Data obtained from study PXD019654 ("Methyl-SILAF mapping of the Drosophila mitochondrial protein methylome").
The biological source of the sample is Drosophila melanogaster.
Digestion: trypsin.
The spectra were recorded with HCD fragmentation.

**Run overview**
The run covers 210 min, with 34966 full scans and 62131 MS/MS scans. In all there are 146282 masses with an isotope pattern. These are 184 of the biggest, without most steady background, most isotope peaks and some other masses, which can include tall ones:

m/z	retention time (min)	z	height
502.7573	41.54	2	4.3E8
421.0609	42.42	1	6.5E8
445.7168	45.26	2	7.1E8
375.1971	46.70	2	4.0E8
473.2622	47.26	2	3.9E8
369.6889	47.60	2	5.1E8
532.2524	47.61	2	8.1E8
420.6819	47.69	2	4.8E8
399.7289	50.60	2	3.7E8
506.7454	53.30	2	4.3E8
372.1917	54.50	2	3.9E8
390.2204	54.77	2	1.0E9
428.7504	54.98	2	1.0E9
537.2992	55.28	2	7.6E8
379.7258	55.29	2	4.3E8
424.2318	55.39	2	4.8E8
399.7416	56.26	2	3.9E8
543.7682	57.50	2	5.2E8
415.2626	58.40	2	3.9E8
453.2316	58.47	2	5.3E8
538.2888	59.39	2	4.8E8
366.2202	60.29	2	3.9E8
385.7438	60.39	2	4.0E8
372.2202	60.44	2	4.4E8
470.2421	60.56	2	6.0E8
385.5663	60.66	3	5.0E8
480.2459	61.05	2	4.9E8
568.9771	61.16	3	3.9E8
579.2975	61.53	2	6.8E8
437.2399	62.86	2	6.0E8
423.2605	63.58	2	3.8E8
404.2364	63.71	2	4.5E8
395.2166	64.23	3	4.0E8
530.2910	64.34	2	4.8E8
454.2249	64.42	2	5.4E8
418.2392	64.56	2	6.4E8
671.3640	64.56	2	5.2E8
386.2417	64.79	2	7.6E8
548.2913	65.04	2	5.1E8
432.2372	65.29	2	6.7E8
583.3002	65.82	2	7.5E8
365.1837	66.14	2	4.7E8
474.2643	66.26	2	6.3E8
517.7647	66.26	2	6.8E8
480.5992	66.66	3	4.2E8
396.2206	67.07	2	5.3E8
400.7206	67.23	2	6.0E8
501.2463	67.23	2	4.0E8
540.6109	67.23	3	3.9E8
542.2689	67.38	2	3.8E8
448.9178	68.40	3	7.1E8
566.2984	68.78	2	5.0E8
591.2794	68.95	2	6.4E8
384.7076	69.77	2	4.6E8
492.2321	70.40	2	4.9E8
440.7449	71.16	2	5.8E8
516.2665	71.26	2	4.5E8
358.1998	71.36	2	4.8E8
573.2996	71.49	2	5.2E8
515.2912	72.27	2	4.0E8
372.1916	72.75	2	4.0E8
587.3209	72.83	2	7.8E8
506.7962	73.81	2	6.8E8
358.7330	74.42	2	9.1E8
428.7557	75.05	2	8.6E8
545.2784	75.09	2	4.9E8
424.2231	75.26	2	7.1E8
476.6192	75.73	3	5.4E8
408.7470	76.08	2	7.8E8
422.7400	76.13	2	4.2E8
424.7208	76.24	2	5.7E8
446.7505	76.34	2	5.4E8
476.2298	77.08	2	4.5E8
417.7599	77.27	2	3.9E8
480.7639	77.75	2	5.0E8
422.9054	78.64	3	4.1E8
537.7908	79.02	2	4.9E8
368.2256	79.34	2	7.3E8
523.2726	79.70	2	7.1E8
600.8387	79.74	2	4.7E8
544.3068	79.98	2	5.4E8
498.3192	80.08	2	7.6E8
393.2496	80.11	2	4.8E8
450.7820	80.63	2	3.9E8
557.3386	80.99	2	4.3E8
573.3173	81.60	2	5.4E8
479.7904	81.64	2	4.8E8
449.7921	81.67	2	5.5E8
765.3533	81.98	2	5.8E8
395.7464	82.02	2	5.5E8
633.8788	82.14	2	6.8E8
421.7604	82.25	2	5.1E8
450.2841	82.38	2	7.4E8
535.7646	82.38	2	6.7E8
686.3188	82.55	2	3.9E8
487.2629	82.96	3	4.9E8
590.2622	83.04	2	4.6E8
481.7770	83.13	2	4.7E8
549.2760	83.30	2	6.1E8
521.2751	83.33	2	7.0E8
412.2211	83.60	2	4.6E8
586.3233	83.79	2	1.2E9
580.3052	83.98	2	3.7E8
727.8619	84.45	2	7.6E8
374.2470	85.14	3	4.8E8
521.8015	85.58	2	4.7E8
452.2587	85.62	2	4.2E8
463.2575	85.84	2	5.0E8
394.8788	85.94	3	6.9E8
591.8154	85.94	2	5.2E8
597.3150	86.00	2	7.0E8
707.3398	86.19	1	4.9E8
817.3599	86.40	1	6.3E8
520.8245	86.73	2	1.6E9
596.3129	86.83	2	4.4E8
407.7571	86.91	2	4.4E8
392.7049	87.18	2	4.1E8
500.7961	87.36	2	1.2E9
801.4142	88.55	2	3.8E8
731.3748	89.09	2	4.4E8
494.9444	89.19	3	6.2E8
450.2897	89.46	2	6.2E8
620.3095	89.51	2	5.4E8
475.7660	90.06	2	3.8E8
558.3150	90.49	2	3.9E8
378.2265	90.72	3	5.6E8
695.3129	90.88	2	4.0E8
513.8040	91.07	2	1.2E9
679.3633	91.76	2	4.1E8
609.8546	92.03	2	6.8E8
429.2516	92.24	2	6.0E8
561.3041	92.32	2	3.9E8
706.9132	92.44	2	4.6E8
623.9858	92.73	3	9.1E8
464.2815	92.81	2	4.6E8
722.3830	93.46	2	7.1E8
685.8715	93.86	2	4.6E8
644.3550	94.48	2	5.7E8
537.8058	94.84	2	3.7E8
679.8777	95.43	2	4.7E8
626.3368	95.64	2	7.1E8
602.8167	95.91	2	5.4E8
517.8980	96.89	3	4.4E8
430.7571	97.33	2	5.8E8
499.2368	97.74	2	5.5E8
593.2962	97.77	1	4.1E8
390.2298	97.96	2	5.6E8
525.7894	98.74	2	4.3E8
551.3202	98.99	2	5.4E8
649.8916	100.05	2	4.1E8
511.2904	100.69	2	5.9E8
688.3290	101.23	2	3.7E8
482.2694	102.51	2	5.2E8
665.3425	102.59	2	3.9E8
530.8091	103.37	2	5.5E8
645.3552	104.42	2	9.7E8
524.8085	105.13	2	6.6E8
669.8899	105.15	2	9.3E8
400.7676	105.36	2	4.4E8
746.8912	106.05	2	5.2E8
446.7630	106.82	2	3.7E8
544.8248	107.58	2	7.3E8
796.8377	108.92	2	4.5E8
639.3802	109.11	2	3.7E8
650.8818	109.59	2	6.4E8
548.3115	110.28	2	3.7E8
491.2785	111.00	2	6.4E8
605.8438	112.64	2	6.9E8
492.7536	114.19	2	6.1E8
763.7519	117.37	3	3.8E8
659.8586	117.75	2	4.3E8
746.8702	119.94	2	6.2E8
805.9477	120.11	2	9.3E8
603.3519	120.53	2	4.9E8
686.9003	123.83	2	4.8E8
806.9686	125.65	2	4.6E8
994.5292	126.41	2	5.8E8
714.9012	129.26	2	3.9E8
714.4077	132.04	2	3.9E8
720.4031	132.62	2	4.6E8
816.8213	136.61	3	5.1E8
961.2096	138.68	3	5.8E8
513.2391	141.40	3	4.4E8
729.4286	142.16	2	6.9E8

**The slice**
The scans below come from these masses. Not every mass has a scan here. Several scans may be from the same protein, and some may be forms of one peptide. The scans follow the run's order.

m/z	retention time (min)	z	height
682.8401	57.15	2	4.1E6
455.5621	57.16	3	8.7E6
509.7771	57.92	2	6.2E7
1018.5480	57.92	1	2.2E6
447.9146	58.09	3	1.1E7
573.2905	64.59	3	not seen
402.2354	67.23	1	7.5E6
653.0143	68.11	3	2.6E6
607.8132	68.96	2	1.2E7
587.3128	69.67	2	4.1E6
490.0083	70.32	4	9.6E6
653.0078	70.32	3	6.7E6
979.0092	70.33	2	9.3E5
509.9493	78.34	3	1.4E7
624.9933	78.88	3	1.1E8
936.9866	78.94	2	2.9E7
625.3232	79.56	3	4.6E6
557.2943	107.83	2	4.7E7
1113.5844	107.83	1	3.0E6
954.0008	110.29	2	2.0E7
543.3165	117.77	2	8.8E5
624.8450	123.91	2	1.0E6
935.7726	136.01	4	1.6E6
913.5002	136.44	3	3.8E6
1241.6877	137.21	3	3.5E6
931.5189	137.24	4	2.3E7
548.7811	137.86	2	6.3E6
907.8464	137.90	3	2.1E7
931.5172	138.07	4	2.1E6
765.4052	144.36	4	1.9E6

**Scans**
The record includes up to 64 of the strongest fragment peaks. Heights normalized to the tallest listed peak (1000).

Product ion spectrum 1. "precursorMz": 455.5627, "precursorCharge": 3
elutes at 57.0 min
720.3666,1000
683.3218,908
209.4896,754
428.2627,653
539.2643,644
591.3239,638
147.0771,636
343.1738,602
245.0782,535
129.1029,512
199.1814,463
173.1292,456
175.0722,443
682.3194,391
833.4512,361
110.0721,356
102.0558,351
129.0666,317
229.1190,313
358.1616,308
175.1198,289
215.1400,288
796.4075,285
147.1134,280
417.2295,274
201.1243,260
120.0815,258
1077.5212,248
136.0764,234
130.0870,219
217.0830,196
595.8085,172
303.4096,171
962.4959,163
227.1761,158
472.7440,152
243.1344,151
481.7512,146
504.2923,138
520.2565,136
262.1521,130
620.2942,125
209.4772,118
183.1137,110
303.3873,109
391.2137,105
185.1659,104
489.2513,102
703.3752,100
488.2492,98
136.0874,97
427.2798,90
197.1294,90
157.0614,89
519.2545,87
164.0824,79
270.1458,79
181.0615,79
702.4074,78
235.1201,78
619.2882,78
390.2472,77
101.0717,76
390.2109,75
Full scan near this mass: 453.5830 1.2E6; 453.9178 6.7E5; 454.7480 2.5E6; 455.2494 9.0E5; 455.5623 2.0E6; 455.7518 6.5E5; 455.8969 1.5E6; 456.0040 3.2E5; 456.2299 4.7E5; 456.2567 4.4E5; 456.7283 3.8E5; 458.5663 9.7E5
Leading candidate: SSIDEIESNKSR (confidence 0.99)
From: Enoyl-CoA delta isomerase 1, mitochondrial (Dmel\CG4598, Q9VL68)
Explained peaks:
175.1198  y1 +R
262.1521  y2 +S
390.2472  y3 +K
504.2923  y4 +N
591.3239  y5 +S
720.3666  y6 +E
833.4512  y7 +I
417.2295  y7^2
962.4959  y8 +E
481.7512  y8^2
1077.5212  y9 +D
539.2643  y9^2
595.8085  y10^2 +I
175.0722  b2 +SS
472.7440  y8-18^2
157.0614  b2-18
270.1458  b3-18
147.0771  a2
358.1616  internal-IDE
102.0558  Imm-E

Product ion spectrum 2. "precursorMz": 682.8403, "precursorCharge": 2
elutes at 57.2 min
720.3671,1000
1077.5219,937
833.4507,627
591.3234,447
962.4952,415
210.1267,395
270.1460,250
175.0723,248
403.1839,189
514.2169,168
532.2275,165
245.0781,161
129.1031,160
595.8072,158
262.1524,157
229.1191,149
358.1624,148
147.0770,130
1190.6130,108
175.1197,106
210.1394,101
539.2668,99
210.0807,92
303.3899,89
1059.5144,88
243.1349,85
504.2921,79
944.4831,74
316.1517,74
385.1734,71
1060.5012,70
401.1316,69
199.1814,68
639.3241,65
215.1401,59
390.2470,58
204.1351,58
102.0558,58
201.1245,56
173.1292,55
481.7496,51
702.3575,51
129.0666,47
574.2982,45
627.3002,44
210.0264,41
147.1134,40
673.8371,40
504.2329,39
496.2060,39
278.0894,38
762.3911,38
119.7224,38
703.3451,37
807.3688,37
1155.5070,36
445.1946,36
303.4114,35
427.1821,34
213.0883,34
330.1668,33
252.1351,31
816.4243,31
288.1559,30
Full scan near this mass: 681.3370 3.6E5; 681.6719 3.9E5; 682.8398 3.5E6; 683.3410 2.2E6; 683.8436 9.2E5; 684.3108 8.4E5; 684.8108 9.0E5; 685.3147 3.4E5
The same neutral mass as scan 1, in a different charge state and at about the same time. Shared peaks include that scan's y5, y6, y7, y8, y8^2, y9, y9^2 and y10^2.
Leading candidate: SSIDEIESNKSR (confidence 0.99)
From: Enoyl-CoA delta isomerase 1, mitochondrial (Dmel\CG4598, Q9VL68)
Explained peaks:
175.1197  y1 +R
262.1524  y2 +S
390.2470  y3 +K
504.2921  y4 +N
591.3234  y5 +S
720.3671  y6 +E
833.4507  y7 +I
962.4952  y8 +E
481.7496  y8^2
1077.5219  y9 +D
539.2668  y9^2
1190.6130  y10 +I
595.8072  y10^2
639.3241  y11^2 +S
175.0723  b2 +SS
288.1559  b3 +I
403.1839  b4 +D
532.2275  b5 +E
574.2982  y5-17
702.3575  y6-18
703.3451  y6-17
816.4243  y7-17
944.4831  y8-18
1059.5144  y9-18
1060.5012  y9-17
270.1460  b3-18
385.1734  b4-18
514.2169  b5-18
627.3002  b6-18
147.0770  a2
504.2329  a5
673.8371  p-18^2
173.1292  internal-SI-28
201.1245  internal-SI
215.1401  internal-EI-28
229.1191  internal-ID
243.1349  internal-EI
245.0781  internal-DE
316.1517  internal-SID
330.1668  internal-IES
358.1624  internal-IDE
445.1946  internal-SIDE
102.0558  Imm-E

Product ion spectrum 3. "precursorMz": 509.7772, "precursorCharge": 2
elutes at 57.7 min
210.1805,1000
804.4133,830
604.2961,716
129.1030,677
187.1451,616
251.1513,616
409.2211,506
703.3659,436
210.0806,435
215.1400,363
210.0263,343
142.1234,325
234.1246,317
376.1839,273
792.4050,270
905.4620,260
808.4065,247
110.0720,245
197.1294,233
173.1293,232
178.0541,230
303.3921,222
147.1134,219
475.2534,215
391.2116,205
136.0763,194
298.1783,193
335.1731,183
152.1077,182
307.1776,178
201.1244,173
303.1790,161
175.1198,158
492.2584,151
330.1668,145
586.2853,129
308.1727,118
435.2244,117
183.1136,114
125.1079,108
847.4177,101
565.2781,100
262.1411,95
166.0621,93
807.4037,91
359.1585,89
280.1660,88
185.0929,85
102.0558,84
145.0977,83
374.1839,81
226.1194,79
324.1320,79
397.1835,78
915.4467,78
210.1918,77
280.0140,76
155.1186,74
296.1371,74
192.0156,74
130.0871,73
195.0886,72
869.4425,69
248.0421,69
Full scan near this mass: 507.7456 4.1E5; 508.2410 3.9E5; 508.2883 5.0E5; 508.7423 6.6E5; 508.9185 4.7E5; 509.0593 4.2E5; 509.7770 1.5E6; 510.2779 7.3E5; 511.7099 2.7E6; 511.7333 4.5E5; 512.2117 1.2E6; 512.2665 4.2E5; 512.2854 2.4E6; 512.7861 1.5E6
Leading candidate: LTTVEVNDK (confidence 0.99)
From: Enoyl-CoA delta isomerase 1, mitochondrial (Dmel\CG4598, Q9VL68)
Explained peaks:
147.1134  y1 +K
262.1411  y2 +D
376.1839  y3 +N
475.2534  y4 +V
604.2961  y5 +E
703.3659  y6 +V
804.4133  y7 +T
905.4620  y8 +T
215.1400  b2 +LT
129.1030  y1-18
130.0871  y1-17
359.1585  y3-17
586.2853  y5-18
197.1294  b2-18
298.1783  b3-18
187.1451  a2
330.1668  internal-TVE
102.0558  Imm-E

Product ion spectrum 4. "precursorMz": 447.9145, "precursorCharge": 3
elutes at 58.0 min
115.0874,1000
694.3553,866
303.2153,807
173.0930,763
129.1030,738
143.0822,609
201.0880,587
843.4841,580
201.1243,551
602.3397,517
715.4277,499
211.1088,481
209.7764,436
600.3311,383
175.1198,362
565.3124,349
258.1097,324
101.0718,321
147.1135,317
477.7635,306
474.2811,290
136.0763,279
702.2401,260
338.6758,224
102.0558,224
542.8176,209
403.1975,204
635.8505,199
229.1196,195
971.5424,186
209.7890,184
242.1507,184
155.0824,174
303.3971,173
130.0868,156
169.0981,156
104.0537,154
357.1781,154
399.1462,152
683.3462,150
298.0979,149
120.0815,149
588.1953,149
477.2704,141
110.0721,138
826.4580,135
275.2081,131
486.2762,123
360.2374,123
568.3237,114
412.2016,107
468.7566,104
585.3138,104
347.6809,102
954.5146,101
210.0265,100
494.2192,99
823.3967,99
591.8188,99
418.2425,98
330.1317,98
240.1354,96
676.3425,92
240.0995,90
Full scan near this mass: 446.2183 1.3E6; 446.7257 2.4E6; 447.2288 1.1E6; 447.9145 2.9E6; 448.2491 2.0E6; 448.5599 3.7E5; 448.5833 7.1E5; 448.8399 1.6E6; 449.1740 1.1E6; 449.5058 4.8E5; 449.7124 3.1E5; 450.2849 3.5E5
Leading candidate: AADLQQLQNGRK (confidence 0.99)
From: Enoyl-CoA delta isomerase 1, mitochondrial (Dmel\CG4598, Q9VL68)
Explained peaks:
147.1135  y1 +K
303.2153  y2 +R
360.2374  y3 +G
474.2811  y4 +N
602.3397  y5 +Q
715.4277  y6 +L
843.4841  y7 +Q
971.5424  y8 +Q
486.2762  y8^2
542.8176  y9^2 +L
600.3311  y10^2 +D
635.8505  y11^2 +A
143.0822  b2 +AA
258.1097  b3 +D
129.1030  y1-18
130.0868  y1-17
585.3138  y5-17
826.4580  y7-17
954.5146  y8-17
477.7635  y8-17^2
591.8188  y10-17^2
240.0995  b3-18
115.0874  a2
201.1243  internal-DL-28
229.1196  internal-DL
242.1507  internal-LQ
357.1781  internal-DLQ
101.0718  Imm-Q

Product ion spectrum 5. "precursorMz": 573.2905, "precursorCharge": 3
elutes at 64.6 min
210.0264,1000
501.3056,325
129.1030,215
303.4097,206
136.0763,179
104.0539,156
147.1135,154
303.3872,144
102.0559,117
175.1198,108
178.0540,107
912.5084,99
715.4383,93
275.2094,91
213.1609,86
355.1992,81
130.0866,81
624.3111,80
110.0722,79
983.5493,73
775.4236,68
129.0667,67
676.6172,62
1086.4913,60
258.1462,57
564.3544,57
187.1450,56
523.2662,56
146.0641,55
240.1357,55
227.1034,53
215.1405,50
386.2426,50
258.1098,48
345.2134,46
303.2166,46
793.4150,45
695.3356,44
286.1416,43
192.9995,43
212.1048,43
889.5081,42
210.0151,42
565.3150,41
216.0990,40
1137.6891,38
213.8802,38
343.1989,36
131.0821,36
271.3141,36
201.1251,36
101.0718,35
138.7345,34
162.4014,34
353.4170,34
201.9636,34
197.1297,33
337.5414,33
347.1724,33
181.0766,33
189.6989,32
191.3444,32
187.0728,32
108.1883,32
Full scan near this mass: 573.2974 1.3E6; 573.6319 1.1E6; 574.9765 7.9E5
Leading candidate: no peptide assigned

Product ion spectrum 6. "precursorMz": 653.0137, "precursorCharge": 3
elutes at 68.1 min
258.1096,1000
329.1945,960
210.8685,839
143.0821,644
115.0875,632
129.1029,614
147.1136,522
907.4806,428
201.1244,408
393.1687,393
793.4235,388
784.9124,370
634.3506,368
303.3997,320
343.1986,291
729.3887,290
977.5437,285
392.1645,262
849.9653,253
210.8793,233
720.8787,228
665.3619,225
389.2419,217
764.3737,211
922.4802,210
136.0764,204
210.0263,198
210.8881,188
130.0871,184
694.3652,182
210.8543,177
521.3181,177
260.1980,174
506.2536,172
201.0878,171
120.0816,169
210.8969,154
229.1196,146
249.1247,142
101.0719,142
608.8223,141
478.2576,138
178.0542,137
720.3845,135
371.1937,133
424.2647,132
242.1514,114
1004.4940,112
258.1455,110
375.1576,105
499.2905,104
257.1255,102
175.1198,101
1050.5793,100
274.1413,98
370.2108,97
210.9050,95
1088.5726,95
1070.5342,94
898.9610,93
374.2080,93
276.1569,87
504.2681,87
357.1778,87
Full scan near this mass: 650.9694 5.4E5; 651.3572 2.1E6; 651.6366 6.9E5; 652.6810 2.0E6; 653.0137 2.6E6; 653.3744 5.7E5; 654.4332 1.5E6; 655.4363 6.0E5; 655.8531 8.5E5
Leading candidate: AADLQQLQNGRKEDLEK at M+1 (confidence 0.99)
From: Enoyl-CoA delta isomerase 1, mitochondrial (Dmel\CG4598, Q9VL68)
Explained peaks:
147.1136  y1 +K
276.1569  y2 +E
389.2419  y3 +L
504.2681  y4 +D
1088.5726  y9
608.8223  y10^2 +Q
665.3619  y11^2 +L
729.3887  y12^2 +Q
793.4235  y13^2 +Q
849.9653  y14^2 +L
907.4806  y15^2 +D
143.0821  b2 +AA
258.1096  b3 +D
371.1937  b4 +L
129.1029  y1-18
130.0871  y1-17
258.1455  y2-18
720.3845  y12-18^2
720.8787  y12-17^2
784.9124  y13-17^2
898.9610  y15-17^2
115.0875  a2
343.1986  a4
357.1778  internal-DLQ
370.2108  internal-LQQ
101.0719  Imm-Q

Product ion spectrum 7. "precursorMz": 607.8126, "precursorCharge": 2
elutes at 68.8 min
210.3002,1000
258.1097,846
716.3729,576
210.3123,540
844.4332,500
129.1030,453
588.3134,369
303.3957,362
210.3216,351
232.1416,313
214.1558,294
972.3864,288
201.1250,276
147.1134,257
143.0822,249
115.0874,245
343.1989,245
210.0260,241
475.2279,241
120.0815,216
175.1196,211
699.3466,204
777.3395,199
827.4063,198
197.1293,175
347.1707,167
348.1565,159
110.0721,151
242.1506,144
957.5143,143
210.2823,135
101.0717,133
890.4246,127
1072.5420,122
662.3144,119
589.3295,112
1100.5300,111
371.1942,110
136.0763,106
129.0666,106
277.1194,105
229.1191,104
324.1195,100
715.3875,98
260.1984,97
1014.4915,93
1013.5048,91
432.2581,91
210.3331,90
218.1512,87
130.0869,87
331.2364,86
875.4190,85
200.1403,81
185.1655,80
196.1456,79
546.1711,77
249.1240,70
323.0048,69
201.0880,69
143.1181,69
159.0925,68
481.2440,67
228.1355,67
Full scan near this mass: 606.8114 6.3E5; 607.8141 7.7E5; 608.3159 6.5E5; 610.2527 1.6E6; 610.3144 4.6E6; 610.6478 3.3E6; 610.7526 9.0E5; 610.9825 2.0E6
Compared with scan 4, this peptide measures about 127.11 Da lighter. Recurring here: scan 4's b2 and b3. Moved by the same mass: scan 4's y4 to 347.1707 (y3 here), y5 to 475.2279 (y4 here), y6 to 588.3134 (y5 here), y7 to 716.3729 (y6 here), y8 to 844.4332 (y7 here).
Leading candidate: AADLQQLQN[+0.9840]GR (confidence 0.99)
From: Enoyl-CoA delta isomerase 1, mitochondrial (Dmel\CG4598, Q9VL68)
Explained peaks:
175.1196  y1 +R
232.1416  y2 +G
347.1707  y3 +N[+0.9840]
475.2279  y4 +Q
588.3134  y5 +L
716.3729  y6 +Q
844.4332  y7 +Q
957.5143  y8 +L
1072.5420  y9 +D
143.0822  b2 +AA
258.1097  b3 +D
371.1942  b4 +L
699.3466  y6-17
827.4063  y7-17
481.2440  b5-18
115.0874  a2
343.1989  a4
101.0717  Imm-Q

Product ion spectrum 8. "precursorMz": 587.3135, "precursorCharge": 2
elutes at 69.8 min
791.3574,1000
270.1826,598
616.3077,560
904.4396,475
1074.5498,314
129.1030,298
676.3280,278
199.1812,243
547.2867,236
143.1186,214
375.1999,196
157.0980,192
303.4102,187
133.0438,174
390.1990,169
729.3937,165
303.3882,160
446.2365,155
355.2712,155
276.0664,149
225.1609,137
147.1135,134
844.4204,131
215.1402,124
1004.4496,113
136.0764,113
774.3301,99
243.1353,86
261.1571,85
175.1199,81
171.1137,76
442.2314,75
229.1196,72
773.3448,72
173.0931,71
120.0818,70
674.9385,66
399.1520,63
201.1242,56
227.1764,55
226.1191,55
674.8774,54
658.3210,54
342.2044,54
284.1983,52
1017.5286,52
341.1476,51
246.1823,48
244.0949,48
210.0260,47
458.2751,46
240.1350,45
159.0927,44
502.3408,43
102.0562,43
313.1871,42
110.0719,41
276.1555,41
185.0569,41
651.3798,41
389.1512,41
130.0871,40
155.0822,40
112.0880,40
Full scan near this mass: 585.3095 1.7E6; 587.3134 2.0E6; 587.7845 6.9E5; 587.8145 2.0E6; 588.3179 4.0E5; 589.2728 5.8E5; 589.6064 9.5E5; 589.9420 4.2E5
Leading candidate: VGLIDETANNK (confidence 0.99)
From: Enoyl-CoA delta isomerase 1, mitochondrial (Dmel\CG4598, Q9VL68)
Explained peaks:
147.1135  y1 +K
261.1571  y2 +N
375.1999  y3 +N
446.2365  y4 +A
547.2867  y5 +T
676.3280  y6 +E
791.3574  y7 +D
904.4396  y8 +I
1017.5286  y9 +L
1074.5498  y10 +G
157.0980  b2 +VG
270.1826  b3 +L
130.0871  y1-17
658.3210  y6-18
773.3448  y7-18
774.3301  y7-17
129.1030  a2
143.1186  internal-GL-28
155.0822  internal-TA-18
171.1137  internal-GL
173.0931  internal-TA
199.1812  internal-LI-28
201.1242  internal-ID-28
227.1764  internal-LI
229.1196  internal-ID
284.1983  internal-GLI
342.2044  internal-LID
102.0562  Imm-E

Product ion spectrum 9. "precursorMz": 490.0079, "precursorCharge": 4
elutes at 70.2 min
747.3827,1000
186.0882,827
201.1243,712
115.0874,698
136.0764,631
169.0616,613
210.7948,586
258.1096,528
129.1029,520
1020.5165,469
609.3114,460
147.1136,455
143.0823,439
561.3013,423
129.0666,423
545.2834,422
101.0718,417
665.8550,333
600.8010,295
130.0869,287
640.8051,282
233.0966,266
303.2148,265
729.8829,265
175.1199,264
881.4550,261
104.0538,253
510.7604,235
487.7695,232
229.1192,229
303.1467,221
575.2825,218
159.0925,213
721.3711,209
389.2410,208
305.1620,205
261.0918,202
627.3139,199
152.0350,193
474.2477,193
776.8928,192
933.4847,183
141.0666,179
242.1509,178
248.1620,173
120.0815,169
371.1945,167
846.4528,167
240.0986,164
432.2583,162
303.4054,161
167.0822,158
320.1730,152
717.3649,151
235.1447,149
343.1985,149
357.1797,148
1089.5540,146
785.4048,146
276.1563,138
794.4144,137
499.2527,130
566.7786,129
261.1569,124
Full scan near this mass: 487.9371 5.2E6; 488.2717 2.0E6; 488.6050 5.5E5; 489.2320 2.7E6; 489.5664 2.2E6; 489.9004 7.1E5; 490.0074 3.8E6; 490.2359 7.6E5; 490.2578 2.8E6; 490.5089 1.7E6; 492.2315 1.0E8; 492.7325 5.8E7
Against scan 7, this peptide measures about 742.39 Da heavier. Recurring here: scan 7's b2, b3 and b4. Moved by the same mass: that scan's y3 to 1089.5540 (y9 here).
Leading candidate: AADLQQLQN[+0.9840]GRKEDLEK (confidence 0.98)
From: Enoyl-CoA delta isomerase 1, mitochondrial (Dmel\CG4598, Q9VL68)
Explained peaks:
147.1136  y1 +K
276.1563  y2 +E
389.2410  y3 +L
487.7695  y8^2
1089.5540  y9 +N[+0.9840]
545.2834  y9^2
609.3114  y10^2 +Q
665.8550  y11^2 +L
729.8829  y12^2 +Q
143.0823  b2 +AA
258.1096  b3 +D
371.1945  b4 +L
499.2527  b5 +Q
627.3139  b6 +Q
129.1029  y1-18
130.0869  y1-17
600.8010  y10-17^2
721.3711  y12-17^2
785.4048  y13-17^2
240.0986  b3-18
115.0874  a2
343.1985  a4
357.1797  internal-DLQ
101.0718  Imm-Q

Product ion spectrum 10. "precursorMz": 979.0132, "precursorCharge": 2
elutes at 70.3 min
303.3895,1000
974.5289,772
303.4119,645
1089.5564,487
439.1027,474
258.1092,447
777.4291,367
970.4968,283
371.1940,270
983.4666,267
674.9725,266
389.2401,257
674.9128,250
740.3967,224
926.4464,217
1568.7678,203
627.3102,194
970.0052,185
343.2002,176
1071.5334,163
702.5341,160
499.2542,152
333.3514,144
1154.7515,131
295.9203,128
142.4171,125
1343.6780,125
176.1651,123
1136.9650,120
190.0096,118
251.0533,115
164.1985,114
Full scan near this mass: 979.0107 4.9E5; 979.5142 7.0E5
The same neutral mass as scan 9, in a different charge state and at about the same time. Shared peaks include scan 9's b3, b4, b5, b6, y3 and y9.
Leading candidate: AADLQQLQN[+0.9840]GRKEDLEK (confidence 0.99)
From: Enoyl-CoA delta isomerase 1, mitochondrial (Dmel\CG4598, Q9VL68)
Explained peaks:
389.2401  y3 +LEK
974.5289  y8
1089.5564  y9 +N[+0.9840]
258.1092  b3 +AAD
371.1940  b4 +L
499.2542  b5 +Q
627.3102  b6 +Q
740.3967  b7 +L
1568.7678  b14
343.2002  a4
970.0052  p-18^2
970.4968  p-17^2

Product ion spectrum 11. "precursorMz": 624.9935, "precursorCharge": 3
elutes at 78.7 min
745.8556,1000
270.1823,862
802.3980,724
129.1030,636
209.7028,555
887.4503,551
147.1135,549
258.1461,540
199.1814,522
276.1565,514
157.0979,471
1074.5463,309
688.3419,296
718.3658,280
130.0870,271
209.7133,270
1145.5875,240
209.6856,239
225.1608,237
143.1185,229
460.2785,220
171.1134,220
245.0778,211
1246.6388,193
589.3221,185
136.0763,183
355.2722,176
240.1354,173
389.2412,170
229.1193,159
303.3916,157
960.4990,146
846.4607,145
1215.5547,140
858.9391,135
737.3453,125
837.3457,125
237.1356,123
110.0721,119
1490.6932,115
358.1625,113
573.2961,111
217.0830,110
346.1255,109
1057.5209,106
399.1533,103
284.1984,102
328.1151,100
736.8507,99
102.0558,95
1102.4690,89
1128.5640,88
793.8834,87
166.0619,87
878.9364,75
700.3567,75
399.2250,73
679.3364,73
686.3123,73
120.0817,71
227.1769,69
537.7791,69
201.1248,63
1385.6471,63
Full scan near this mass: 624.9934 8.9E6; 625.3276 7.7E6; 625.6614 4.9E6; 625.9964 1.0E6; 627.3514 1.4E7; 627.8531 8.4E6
Compared with scan 8, the neutral mass is about 699.35 Da heavier. Shared peaks include scan 8's b2, b3 and y1. Shifted by that mass: that scan's y2 to 960.4990 (y8 here), y3 to 1074.5463 (y9 here), y4 to 1145.5875 (y10 here), y5 to 1246.6388 (y11 here), y7 to 1490.6932 (y13 here).
Leading candidate: VGLIDETANNKEEAIEK (confidence 0.99)
From: Enoyl-CoA delta isomerase 1, mitochondrial (Dmel\CG4598, Q9VL68)
Explained peaks:
147.1135  y1 +K
276.1565  y2 +E
389.2412  y3 +I
460.2785  y4 +A
589.3221  y5 +E
718.3658  y6 +E
846.4607  y7 +K
960.4990  y8 +N
1074.5463  y9 +N
537.7791  y9^2
1145.5875  y10 +A
573.2961  y10^2
1246.6388  y11 +T
688.3419  y12^2 +E
1490.6932  y13 +D
745.8556  y13^2
802.3980  y14^2 +I
858.9391  y15^2 +L
887.4503  y16^2 +G
157.0979  b2 +VG
270.1823  b3 +L
130.0870  y1-17
258.1461  y2-18
700.3567  y6-18
1057.5209  y9-17
1128.5640  y10-17
679.3364  y12-18^2
736.8507  y13-18^2
737.3453  y13-17^2
793.8834  y14-17^2
878.9364  y16-17^2
129.1030  a2
143.1185  internal-GL-28
171.1134  internal-GL
199.1814  internal-LI-28
201.1248  internal-ID-28
217.0830  internal-DE-28
227.1769  internal-LI
229.1193  internal-ID
245.0778  internal-DE
284.1984  internal-GLI
328.1151  internal-DET-18
346.1255  internal-DET
358.1625  internal-IDE
399.2250  internal-GLID
102.0558  Imm-E

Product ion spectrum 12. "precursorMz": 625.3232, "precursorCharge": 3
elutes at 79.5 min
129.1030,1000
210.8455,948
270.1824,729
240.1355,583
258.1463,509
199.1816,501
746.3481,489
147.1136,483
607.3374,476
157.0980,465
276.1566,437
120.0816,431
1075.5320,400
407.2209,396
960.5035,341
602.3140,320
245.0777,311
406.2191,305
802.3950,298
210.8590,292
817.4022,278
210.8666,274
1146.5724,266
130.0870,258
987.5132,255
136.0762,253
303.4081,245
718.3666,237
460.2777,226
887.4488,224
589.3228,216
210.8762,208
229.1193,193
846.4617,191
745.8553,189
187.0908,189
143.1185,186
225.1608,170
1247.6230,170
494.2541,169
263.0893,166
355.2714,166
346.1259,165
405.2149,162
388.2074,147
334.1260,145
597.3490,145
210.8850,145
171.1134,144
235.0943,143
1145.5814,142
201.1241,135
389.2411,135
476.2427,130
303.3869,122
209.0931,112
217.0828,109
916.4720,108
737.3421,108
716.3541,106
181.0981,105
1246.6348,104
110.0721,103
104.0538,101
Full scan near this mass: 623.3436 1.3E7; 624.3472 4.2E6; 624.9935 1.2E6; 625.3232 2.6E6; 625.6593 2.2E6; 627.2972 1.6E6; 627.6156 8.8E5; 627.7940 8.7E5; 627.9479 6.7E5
Against scan 11, this peptide measures about 0.99 Da heavier. The peaks in common include that scan's y1, y2, y3, y4, y5, y6, y7 and y8. Shifted by that mass, divided by the ion's charge: that scan's y9 to 1075.5320, y10 to 1146.5724, y11 to 1247.6230, y13^2 to 746.3481.
Leading candidate: VGLIDETAN[+0.9840]NKEEAIEK (confidence 0.70); VGLIDETANNKEEAIEK at M+1 (confidence 0.20)
From: Enoyl-CoA delta isomerase 1, mitochondrial (Dmel\CG4598, Q9VL68)
Explained peaks for the leading candidate:
147.1136  y1 +K
276.1566  y2 +E
389.2411  y3 +I
460.2777  y4 +A
589.3228  y5 +E
718.3666  y6 +E
846.4617  y7 +K
960.5035  y8 +N
1075.5320  y9 +N[+0.9840]
1146.5724  y10 +A
1247.6230  y11 +T
746.3481  y13^2 +DE
157.0980  b2 +VG
270.1824  b3 +L
130.0870  y1-17
258.1463  y2-18
737.3421  y13-18^2
129.1030  a2
346.1259  internal-DET

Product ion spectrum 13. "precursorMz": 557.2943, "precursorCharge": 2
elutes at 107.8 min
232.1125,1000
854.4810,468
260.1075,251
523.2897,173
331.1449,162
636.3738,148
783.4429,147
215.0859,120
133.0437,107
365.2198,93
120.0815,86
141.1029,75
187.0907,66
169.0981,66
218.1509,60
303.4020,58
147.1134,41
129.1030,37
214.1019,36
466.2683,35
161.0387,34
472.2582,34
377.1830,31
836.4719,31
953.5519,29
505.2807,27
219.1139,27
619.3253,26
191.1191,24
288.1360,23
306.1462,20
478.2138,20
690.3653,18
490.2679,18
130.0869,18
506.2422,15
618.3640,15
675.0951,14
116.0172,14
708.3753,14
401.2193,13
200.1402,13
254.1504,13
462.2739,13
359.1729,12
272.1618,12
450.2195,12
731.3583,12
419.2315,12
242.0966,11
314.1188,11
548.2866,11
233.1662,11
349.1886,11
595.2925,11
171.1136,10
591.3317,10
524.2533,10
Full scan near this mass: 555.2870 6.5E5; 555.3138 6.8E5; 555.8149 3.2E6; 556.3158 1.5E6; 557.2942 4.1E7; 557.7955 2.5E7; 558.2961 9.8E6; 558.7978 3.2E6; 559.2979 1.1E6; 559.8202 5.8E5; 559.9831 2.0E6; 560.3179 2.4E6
Leading candidate: C[+57.0215]VAFIGTFAK (confidence 0.99)
From: Enoyl-CoA delta isomerase 1, mitochondrial (Dmel\CG4598, Q9VL68)
Explained peaks:
147.1134  y1 +K
218.1509  y2 +A
365.2198  y3 +F
466.2683  y4 +T
523.2897  y5 +G
636.3738  y6 +I
783.4429  y7 +F
854.4810  y8 +A
953.5519  y9 +V
260.1075  b2 +C[+57.0215]V
331.1449  b3 +A
478.2138  b4 +F
129.1030  y1-18
130.0869  y1-17
200.1402  y2-18
505.2807  y5-18
618.3640  y6-18
836.4719  y8-18
419.2315  y8-17^2
242.0966  b2-18
731.3583  b7-18
133.0437  a1
232.1125  a2
450.2195  a4
548.2866  p-18^2
171.1136  internal-VA
191.1191  internal-AF-28
219.1139  internal-AF
254.1504  internal-IGT-18
272.1618  internal-IGT
288.1360  internal-GTF-18
306.1462  internal-GTF
377.1830  internal-GTFA
120.0815  Imm-F

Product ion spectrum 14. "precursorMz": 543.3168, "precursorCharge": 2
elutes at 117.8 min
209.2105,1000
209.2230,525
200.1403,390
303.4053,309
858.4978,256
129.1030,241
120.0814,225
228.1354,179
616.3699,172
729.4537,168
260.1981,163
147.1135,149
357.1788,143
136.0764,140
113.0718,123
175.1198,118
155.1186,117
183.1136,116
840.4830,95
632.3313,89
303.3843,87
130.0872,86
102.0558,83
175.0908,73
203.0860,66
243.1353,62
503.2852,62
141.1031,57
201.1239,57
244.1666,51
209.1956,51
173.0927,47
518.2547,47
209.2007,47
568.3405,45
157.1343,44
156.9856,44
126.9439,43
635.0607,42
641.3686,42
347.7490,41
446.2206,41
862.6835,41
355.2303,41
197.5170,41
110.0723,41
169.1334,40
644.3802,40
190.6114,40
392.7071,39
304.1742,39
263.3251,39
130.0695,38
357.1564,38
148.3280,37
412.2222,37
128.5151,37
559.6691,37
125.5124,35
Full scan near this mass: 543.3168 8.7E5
Leading candidate: NLELLQDLK (confidence 0.99)
From: Enoyl-CoA delta isomerase 1, mitochondrial (Dmel\CG4598, Q9VL68)
Explained peaks:
147.1135  y1 +K
260.1981  y2 +L
503.2852  y4 +QD
616.3699  y5 +L
729.4537  y6 +L
858.4978  y7 +E
228.1354  b2 +NL
357.1788  b3 +E
129.1030  y1-18
130.0872  y1-17
840.4830  y7-18
200.1403  a2
102.0558  Imm-E

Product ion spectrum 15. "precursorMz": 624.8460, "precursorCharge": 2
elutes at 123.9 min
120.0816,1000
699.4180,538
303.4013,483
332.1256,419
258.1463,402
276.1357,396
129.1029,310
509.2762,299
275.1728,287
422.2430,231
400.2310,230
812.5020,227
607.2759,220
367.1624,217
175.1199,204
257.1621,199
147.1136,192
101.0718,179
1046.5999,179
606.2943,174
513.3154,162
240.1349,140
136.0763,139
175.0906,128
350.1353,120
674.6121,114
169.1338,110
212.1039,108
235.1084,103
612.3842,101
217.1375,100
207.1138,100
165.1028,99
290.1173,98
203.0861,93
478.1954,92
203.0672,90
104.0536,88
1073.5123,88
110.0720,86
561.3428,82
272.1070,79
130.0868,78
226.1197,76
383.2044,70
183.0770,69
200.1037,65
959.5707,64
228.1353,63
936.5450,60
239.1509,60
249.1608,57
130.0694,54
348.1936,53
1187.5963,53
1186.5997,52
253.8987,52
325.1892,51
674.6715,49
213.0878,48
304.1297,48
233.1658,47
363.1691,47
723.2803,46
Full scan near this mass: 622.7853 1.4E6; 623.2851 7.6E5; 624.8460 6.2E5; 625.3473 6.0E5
Leading candidate: MASFLSVLPQR (confidence 0.99)
From: Enoyl-CoA delta isomerase 1, mitochondrial (Dmel\CG4598, Q9VL68)
Explained peaks:
175.1199  y1 +R
400.2310  y3 +PQ
513.3154  y4 +L
612.3842  y5 +V
699.4180  y6 +S
812.5020  y7 +L
959.5707  y8 +F
1046.5999  y9 +S
203.0861  b2 +MA
290.1173  b3 +S
383.2044  y3-17
272.1070  b3-18
175.0906  a2
348.1936  internal-SFL
101.0718  Imm-Q
104.0536  Imm-M
120.0816  Imm-F

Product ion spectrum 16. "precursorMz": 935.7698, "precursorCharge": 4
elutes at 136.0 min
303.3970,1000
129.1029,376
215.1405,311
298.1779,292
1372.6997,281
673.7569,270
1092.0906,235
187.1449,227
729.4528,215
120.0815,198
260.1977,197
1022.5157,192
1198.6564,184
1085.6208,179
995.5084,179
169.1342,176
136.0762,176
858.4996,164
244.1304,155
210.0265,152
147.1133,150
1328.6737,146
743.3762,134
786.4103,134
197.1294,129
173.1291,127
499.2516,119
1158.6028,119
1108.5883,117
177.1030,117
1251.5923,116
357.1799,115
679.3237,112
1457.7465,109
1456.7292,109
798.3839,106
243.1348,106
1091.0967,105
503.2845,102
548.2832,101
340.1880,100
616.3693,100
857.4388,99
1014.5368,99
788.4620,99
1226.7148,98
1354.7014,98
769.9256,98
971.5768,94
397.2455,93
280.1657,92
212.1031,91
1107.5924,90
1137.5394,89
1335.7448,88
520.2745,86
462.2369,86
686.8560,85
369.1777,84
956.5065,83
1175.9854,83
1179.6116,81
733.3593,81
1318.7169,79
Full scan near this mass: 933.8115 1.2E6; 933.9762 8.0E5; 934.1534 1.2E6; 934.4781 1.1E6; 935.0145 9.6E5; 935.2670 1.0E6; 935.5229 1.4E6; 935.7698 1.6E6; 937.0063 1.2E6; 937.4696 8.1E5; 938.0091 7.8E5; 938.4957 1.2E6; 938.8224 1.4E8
Leading candidate: LTTVEVNDKTGIATLTM[+15.9949]NRPPVNGLNLELLQDLK at M+3 (confidence 0.85)
From: Enoyl-CoA delta isomerase 1, mitochondrial (Dmel\CG4598, Q9VL68)
Explained peaks:
147.1133  y1 +K
260.1977  y2 +L
503.2845  y4 +QD
616.3693  y5 +L
729.4528  y6 +L
858.4996  y7 +E
971.5768  y8 +L
1085.6208  y9 +N
1091.0967  y19^2
1318.7169  y24^2
215.1405  b2 +LT
1158.6028  b11
129.1029  y1-18
197.1294  b2-18
298.1779  b3-18
397.2455  b4-18
769.9256  b15-18^2
187.1449  a2
357.1799  internal-NLE

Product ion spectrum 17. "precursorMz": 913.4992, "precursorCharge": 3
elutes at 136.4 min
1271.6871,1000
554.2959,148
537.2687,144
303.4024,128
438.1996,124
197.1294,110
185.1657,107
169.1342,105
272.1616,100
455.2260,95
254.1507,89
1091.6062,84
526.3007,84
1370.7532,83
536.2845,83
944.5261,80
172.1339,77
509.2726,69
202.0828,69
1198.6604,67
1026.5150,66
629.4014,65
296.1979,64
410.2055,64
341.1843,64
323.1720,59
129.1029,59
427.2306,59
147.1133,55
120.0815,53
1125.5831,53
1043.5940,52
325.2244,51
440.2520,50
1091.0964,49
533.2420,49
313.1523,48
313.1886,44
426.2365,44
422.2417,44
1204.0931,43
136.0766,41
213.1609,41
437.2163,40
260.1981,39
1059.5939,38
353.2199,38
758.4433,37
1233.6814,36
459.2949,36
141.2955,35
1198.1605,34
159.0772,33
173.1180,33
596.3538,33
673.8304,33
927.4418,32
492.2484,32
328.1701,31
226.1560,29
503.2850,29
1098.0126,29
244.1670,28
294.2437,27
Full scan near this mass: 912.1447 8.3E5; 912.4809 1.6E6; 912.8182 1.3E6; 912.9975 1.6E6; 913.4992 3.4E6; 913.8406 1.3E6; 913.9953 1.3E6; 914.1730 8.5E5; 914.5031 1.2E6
Relative to scan 14, this peptide measures about 1652.86 Da heavier. Shared peaks include scan 14's y1, y2 and y4.
Leading candidate: TGIATLTM[+15.9949]NRPPVN[+0.9840]GLNLELLQDLK (confidence 0.60); TGIATLTM[+15.9949]NRPPVNGLNLELLQDLK at M+1 (confidence 0.10); TGIATLTM[+15.9949]NRPPVNGLN[+0.9840]LELLQDLK (confidence 0.10)
From: Enoyl-CoA delta isomerase 1, mitochondrial (Dmel\CG4598, Q9VL68), if the peptide is right
Explained peaks for the leading candidate:
147.1133  y1 +K
260.1981  y2 +L
503.2850  y4 +QD
1370.7532  y12
1198.6604  y21^2
159.0772  b2 +TG
272.1616  b3 +I
129.1029  y1-18
254.1507  b3-18
426.2365  b5-18
244.1670  a3

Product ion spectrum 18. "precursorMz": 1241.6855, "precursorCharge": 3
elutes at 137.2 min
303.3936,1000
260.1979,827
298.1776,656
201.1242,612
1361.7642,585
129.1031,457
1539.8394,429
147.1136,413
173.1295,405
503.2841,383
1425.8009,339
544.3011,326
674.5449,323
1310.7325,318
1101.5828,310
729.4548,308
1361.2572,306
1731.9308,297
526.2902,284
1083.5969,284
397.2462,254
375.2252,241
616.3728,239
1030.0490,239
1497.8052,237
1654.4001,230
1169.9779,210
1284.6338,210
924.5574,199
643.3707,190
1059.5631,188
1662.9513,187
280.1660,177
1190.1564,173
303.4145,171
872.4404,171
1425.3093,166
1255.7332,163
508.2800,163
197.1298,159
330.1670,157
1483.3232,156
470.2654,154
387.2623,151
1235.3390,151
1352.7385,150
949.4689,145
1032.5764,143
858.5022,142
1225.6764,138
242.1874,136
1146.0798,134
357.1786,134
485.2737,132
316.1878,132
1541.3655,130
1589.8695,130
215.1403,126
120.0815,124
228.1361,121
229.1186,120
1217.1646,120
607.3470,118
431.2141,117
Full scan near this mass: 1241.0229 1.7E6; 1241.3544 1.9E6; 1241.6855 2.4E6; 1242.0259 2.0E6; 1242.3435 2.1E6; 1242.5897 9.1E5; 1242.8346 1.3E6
Leading candidate: LTTVEVNDKTGIATLTMNRPPVNGLNLELLQDLK at M+2 (confidence 0.98)
From: Enoyl-CoA delta isomerase 1, mitochondrial (Dmel\CG4598, Q9VL68)
Explained peaks:
147.1136  y1 +K
260.1979  y2 +L
375.2252  y3 +D
503.2841  y4 +Q
616.3728  y5 +L
729.4548  y6 +L
858.5022  y7 +E
1255.7332  y11
1662.9513  y15
1032.5764  y18^2 +MNR
1190.1564  y21^2 +TLT
1225.6764  y22^2 +A
1310.7325  y24^2 +GI
1361.2572  y25^2 +T
1425.3093  y26^2 +K
1539.8394  y28^2 +ND
215.1403  b2 +LT
316.1878  b3 +T
544.3011  b5 +VE
643.3707  b6 +V
872.4404  b8 +ND
1101.5828  b10 +KT
1030.0490  b19^2
129.1031  y1-18
242.1874  y2-18
485.2737  y4-18
1352.7385  y12-17
1217.1646  y22-17^2
197.1298  b2-18
298.1776  b3-18
397.2462  b4-18
526.2902  b5-18
1235.3390  p-17^3
173.1295  internal-TV-28
201.1242  internal-TV
228.1361  internal-LN
229.1186  internal-VE
330.1670  internal-TVE
357.1786  internal-NLE
431.2141  internal-TTVE
470.2654  internal-LNLE
1361.7642  y25^2 M+1
1425.8009  y26^2 M+1

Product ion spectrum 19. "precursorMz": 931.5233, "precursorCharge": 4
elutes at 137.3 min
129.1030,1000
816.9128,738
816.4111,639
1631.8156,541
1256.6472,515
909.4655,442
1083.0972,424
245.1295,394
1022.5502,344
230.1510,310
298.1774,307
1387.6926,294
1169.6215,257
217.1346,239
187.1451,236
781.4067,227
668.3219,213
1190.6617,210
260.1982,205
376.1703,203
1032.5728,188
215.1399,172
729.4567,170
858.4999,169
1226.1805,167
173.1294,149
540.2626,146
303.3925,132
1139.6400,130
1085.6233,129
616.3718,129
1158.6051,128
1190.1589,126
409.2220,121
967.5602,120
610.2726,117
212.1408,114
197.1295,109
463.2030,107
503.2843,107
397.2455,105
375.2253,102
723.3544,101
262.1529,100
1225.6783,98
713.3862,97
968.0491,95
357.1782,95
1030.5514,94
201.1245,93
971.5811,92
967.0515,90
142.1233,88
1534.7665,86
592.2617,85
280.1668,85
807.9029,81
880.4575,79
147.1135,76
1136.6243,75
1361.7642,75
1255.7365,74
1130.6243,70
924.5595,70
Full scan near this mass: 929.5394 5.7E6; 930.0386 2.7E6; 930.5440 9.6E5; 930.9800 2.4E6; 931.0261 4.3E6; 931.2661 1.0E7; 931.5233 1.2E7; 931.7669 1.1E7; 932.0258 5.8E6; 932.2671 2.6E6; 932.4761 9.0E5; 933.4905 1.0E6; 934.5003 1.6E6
Leading candidate: LTTVEVNDKTGIATLTMNRPPVNGLNLELLQDLK at M+2 (confidence 0.90)
From: Enoyl-CoA delta isomerase 1, mitochondrial (Dmel\CG4598, Q9VL68)
Explained peaks:
147.1135  y1 +K
260.1982  y2 +L
375.2253  y3 +D
503.2843  y4 +Q
616.3718  y5 +L
729.4567  y6 +L
858.4999  y7 +E
971.5811  y8 +L
1085.6233  y9 +N
1255.7365  y11 +GL
967.0515  y17^2
1032.5728  y18^2 +M
1083.0972  y19^2 +T
1139.6400  y20^2 +L
1190.1589  y21^2 +T
1225.6783  y22^2 +A
215.1399  b2 +LT
1158.6051  b11
129.1030  y1-18
1130.6243  y20-18^2
197.1295  b2-18
298.1774  b3-18
397.2455  b4-18
713.3862  b14-18^2
187.1451  a2
357.1782  internal-NLE
967.5602  y17^2 M+1
1190.6617  y21^2 M+1
1226.1805  y22^2 M+1

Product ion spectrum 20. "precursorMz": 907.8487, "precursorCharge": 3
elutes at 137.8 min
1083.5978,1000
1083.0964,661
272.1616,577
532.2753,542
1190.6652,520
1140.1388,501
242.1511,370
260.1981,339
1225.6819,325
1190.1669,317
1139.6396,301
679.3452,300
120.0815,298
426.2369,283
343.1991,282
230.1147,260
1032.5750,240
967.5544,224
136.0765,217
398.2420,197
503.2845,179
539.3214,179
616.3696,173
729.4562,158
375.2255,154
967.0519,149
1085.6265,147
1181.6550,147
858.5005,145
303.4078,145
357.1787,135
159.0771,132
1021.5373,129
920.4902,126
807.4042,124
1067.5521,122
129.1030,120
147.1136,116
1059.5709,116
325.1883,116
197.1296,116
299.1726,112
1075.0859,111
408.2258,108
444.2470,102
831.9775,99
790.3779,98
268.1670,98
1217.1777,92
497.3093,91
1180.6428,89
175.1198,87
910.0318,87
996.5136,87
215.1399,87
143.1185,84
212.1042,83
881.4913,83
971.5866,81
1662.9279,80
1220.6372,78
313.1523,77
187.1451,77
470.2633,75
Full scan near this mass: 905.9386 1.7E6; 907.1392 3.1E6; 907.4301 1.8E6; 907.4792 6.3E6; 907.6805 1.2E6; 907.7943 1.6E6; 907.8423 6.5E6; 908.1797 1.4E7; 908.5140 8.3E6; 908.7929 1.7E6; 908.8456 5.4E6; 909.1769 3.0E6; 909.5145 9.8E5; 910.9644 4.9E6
Compared with scan 14, the neutral mass is about 1635.91 Da heavier. Shared peaks include that scan's y1, y2, y4, y5, y6 and y7.
Leading candidate: TGIATLTMNRPPVNGLNLELLQDLK (confidence 0.90)
From: Enoyl-CoA delta isomerase 1, mitochondrial (Dmel\CG4598, Q9VL68)
Explained peaks:
147.1136  y1 +K
260.1981  y2 +L
375.2255  y3 +D
503.2845  y4 +Q
616.3696  y5 +L
729.4562  y6 +L
858.5005  y7 +E
971.5866  y8 +L
1085.6265  y9 +N
831.9775  y15^2
910.0318  y16^2 +R
967.0519  y17^2 +N
1032.5750  y18^2 +M
1083.0964  y19^2 +T
1139.6396  y20^2 +L
1190.1669  y21^2 +T
1225.6819  y22^2 +A
159.0771  b2 +TG
272.1616  b3 +I
343.1991  b4 +A
444.2470  b5 +T
1059.5709  b10
129.1030  y1-18
1181.6550  y21-17^2
1217.1777  y22-17^2
325.1883  b4-18
426.2369  b5-18
539.3214  b6-18
187.1451  internal-TL-28
197.1296  internal-PV
215.1399  internal-TL
242.1511  internal-LQ
357.1787  internal-NLE
398.2420  internal-GLNL
408.2258  internal-PPVN
470.2633  internal-LNLE
967.5544  y17^2 M+1
1083.5978  y19^2 M+1
1140.1388  y20^2 M+1
1190.6652  y21^2 M+1

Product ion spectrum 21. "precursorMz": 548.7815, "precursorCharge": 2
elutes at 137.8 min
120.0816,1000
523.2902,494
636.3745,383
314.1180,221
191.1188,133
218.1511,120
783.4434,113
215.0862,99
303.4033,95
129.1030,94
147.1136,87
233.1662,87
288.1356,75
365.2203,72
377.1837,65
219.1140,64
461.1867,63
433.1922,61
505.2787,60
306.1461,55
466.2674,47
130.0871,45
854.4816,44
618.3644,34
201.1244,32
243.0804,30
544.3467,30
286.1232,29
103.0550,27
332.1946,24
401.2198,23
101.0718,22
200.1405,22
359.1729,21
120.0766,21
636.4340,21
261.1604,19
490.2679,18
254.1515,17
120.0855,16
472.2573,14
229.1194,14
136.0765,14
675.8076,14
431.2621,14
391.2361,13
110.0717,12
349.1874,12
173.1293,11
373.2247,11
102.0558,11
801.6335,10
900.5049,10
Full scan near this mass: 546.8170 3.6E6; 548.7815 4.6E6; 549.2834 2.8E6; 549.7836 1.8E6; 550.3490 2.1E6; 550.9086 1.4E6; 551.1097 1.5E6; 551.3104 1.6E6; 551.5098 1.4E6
Compared with scan 13, this peptide measures about 17.03 Da lighter. Shared peaks include that scan's y1, y2, y3, y4, y5, y6, y7 and y8. Shifted by that mass: scan 13's b2 to 243.0804, b3 to 314.1180, b4 to 461.1867.
Leading candidate: C[+39.9949]VAFIGTFAK (confidence 0.75)
From: Enoyl-CoA delta isomerase 1, mitochondrial (Dmel\CG4598, Q9VL68), if the peptide is right
Explained peaks:
147.1136  y1 +K
218.1511  y2 +A
365.2203  y3 +F
466.2674  y4 +T
523.2902  y5 +G
636.3745  y6 +I
783.4434  y7 +F
854.4816  y8 +A
243.0804  b2 +C[+39.9949]V
314.1180  b3 +A
461.1867  b4 +F
129.1030  y1-18
130.0871  y1-17
200.1405  y2-18
201.1244  y2-17
505.2787  y5-18
618.3644  y6-18
215.0862  a2
286.1232  a3
433.1922  a4
191.1188  internal-AF-28
219.1140  internal-AF
233.1662  internal-FI-28
261.1604  internal-FI
288.1356  internal-GTF-18
306.1461  internal-GTF
377.1837  internal-GTFA
120.0816  Imm-F

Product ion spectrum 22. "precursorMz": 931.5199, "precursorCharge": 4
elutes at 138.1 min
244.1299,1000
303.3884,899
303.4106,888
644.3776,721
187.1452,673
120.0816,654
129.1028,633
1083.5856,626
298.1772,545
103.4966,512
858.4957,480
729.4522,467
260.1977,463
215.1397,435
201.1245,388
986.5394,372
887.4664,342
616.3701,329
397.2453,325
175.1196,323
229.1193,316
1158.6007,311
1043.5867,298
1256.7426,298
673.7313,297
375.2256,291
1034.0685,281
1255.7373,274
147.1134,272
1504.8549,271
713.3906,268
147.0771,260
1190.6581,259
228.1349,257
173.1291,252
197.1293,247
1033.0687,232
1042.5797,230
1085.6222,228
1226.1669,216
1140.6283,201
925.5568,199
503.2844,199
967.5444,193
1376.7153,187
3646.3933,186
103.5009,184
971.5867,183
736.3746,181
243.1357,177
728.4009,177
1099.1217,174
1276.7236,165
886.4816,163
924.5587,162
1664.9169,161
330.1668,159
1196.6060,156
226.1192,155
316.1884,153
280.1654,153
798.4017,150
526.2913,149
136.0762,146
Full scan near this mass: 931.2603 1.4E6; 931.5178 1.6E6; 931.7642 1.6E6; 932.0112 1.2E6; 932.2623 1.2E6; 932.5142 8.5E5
Leading candidate: LTTVEVNDKTGIATLTMNRPPVN[+0.9840]GLNLELLQDLK at M+1 (confidence 0.75); LTTVEVNDKTGIATLTMN[+0.9840]RPPVNGLNLELLQDLK at M+1 (confidence 0.10)
From: Enoyl-CoA delta isomerase 1, mitochondrial (Dmel\CG4598, Q9VL68)
Explained peaks for the leading candidate:
147.1134  y1 +K
260.1977  y2 +L
375.2256  y3 +D
503.2844  y4 +Q
616.3701  y5 +L
729.4522  y6 +L
858.4957  y7 +E
971.5867  y8 +L
1085.6222  y9 +N
1255.7373  y11 +GL
967.5444  y17^2
1033.0687  y18^2 +M
1083.5856  y19^2 +T
1190.6581  y21^2 +TL
1226.1669  y22^2 +A
215.1397  b2 +LT
316.1884  b3 +T
1158.6007  b11
129.1028  y1-18
197.1293  b2-18
298.1772  b3-18
397.2453  b4-18
526.2913  b5-18
713.3906  b14-18^2
187.1452  a2
330.1668  internal-TVE
1256.7426  y11 M+1

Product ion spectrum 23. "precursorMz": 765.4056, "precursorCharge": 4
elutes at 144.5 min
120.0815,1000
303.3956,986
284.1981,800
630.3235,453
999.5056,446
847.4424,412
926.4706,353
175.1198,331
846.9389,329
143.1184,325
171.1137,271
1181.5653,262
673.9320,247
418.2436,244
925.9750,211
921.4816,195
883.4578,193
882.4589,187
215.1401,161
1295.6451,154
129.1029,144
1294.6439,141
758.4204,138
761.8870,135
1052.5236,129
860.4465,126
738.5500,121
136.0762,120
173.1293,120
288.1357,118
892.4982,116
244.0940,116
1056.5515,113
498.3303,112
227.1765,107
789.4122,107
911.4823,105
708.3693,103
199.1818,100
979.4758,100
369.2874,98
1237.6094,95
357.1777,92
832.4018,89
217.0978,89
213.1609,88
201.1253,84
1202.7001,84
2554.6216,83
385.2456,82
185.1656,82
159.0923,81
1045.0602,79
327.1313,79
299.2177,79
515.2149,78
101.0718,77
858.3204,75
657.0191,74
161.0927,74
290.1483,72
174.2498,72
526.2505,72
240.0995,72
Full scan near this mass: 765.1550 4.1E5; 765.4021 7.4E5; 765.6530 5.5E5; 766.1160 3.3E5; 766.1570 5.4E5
Leading candidate: GLILTSSSSTIFSAGLDILEMYKPDKDR at M+1 (confidence 0.99)
From: Enoyl-CoA delta isomerase 1, mitochondrial (Dmel\CG4598, Q9VL68)
Explained peaks:
175.1198  y1 +R
290.1483  y2 +D
418.2436  y3 +K
630.3235  y5 +PD
758.4204  y6 +K
921.4816  y7 +Y
1052.5236  y8 +M
1181.5653  y9 +E
1294.6439  y10 +L
761.8870  y12^2 +DI
846.9389  y14^2 +GL
882.4589  y15^2 +A
925.9750  y16^2 +S
999.5056  y17^2 +F
171.1137  b2 +GL
284.1981  b3 +I
498.3303  b5 +LT
143.1184  a2
199.1818  internal-LI-28
215.1401  internal-LT
227.1765  internal-LI
357.1777  internal-AGLD
120.0815  Imm-F
136.0762  Imm-Y
847.4424  y14^2 M+1
926.4706  y16^2 M+1
1295.6451  y10 M+1

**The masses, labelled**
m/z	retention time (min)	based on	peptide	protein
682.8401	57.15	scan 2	SSIDEIESNKSR	Enoyl-CoA delta isomerase 1, mitochondrial (Q9VL68)
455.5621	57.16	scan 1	SSIDEIESNKSR	Enoyl-CoA delta isomerase 1, mitochondrial (Q9VL68)
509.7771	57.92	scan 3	LTTVEVNDK	Enoyl-CoA delta isomerase 1, mitochondrial (Q9VL68)
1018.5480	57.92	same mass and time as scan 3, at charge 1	LTTVEVNDK	Enoyl-CoA delta isomerase 1, mitochondrial (Q9VL68)
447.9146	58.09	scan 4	AADLQQLQNGRK	Enoyl-CoA delta isomerase 1, mitochondrial (Q9VL68)
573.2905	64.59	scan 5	not assigned	-
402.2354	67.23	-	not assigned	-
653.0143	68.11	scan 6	AADLQQLQNGRKEDLEK at M+1	Enoyl-CoA delta isomerase 1, mitochondrial (Q9VL68)
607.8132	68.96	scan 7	AADLQQLQN[+0.9840]GR	Enoyl-CoA delta isomerase 1, mitochondrial (Q9VL68)
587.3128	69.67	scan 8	VGLIDETANNK	Enoyl-CoA delta isomerase 1, mitochondrial (Q9VL68)
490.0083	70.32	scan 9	AADLQQLQN[+0.9840]GRKEDLEK	Enoyl-CoA delta isomerase 1, mitochondrial (Q9VL68)
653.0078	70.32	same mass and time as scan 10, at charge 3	AADLQQLQN[+0.9840]GRKEDLEK	Enoyl-CoA delta isomerase 1, mitochondrial (Q9VL68)
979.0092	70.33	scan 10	AADLQQLQN[+0.9840]GRKEDLEK	Enoyl-CoA delta isomerase 1, mitochondrial (Q9VL68)
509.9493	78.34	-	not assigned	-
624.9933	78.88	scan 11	VGLIDETANNKEEAIEK	Enoyl-CoA delta isomerase 1, mitochondrial (Q9VL68)
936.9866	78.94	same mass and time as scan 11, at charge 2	VGLIDETANNKEEAIEK	Enoyl-CoA delta isomerase 1, mitochondrial (Q9VL68)
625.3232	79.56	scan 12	VGLIDETAN[+0.9840]NKEEAIEK (uncertain)	Enoyl-CoA delta isomerase 1, mitochondrial (Q9VL68)
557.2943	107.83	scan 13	C[+57.0215]VAFIGTFAK	Enoyl-CoA delta isomerase 1, mitochondrial (Q9VL68)
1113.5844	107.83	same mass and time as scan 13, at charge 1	C[+57.0215]VAFIGTFAK	Enoyl-CoA delta isomerase 1, mitochondrial (Q9VL68)
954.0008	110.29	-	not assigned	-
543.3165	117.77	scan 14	NLELLQDLK	Enoyl-CoA delta isomerase 1, mitochondrial (Q9VL68)
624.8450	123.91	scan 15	MASFLSVLPQR	Enoyl-CoA delta isomerase 1, mitochondrial (Q9VL68)
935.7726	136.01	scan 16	LTTVEVNDKTGIATLTM[+15.9949]NRPPVNGLNLELLQDLK at M+3	Enoyl-CoA delta isomerase 1, mitochondrial (Q9VL68)
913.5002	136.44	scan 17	TGIATLTM[+15.9949]NRPPVN[+0.9840]GLNLELLQDLK (uncertain)	Enoyl-CoA delta isomerase 1, mitochondrial (Q9VL68), if the peptide is right
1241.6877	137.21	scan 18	LTTVEVNDKTGIATLTMNRPPVNGLNLELLQDLK at M+2	Enoyl-CoA delta isomerase 1, mitochondrial (Q9VL68)
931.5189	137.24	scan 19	LTTVEVNDKTGIATLTMNRPPVNGLNLELLQDLK at M+2	Enoyl-CoA delta isomerase 1, mitochondrial (Q9VL68)
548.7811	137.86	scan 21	C[+39.9949]VAFIGTFAK (uncertain)	Enoyl-CoA delta isomerase 1, mitochondrial (Q9VL68), if the peptide is right
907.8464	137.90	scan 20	TGIATLTMNRPPVNGLNLELLQDLK	Enoyl-CoA delta isomerase 1, mitochondrial (Q9VL68)
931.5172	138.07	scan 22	LTTVEVNDKTGIATLTMNRPPVN[+0.9840]GLNLELLQDLK at M+1 (uncertain)	Enoyl-CoA delta isomerase 1, mitochondrial (Q9VL68)
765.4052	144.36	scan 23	GLILTSSSSTIFSAGLDILEMYKPDKDR at M+1	Enoyl-CoA delta isomerase 1, mitochondrial (Q9VL68)

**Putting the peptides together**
- Scans 1, 2, 3, 4, 6, 7, 8, 9, 10, 11, 12, 13, 14, 15, 16, 18, 19, 20, 22 and 23: 13 peptides of Enoyl-CoA delta isomerase 1, mitochondrial (Dmel\CG4598, Q9VL68). These scans cover residues 25-98, 166-176, 196-222 and 237-253 of its 281 residues. Scans 17 and 21 may belong here too.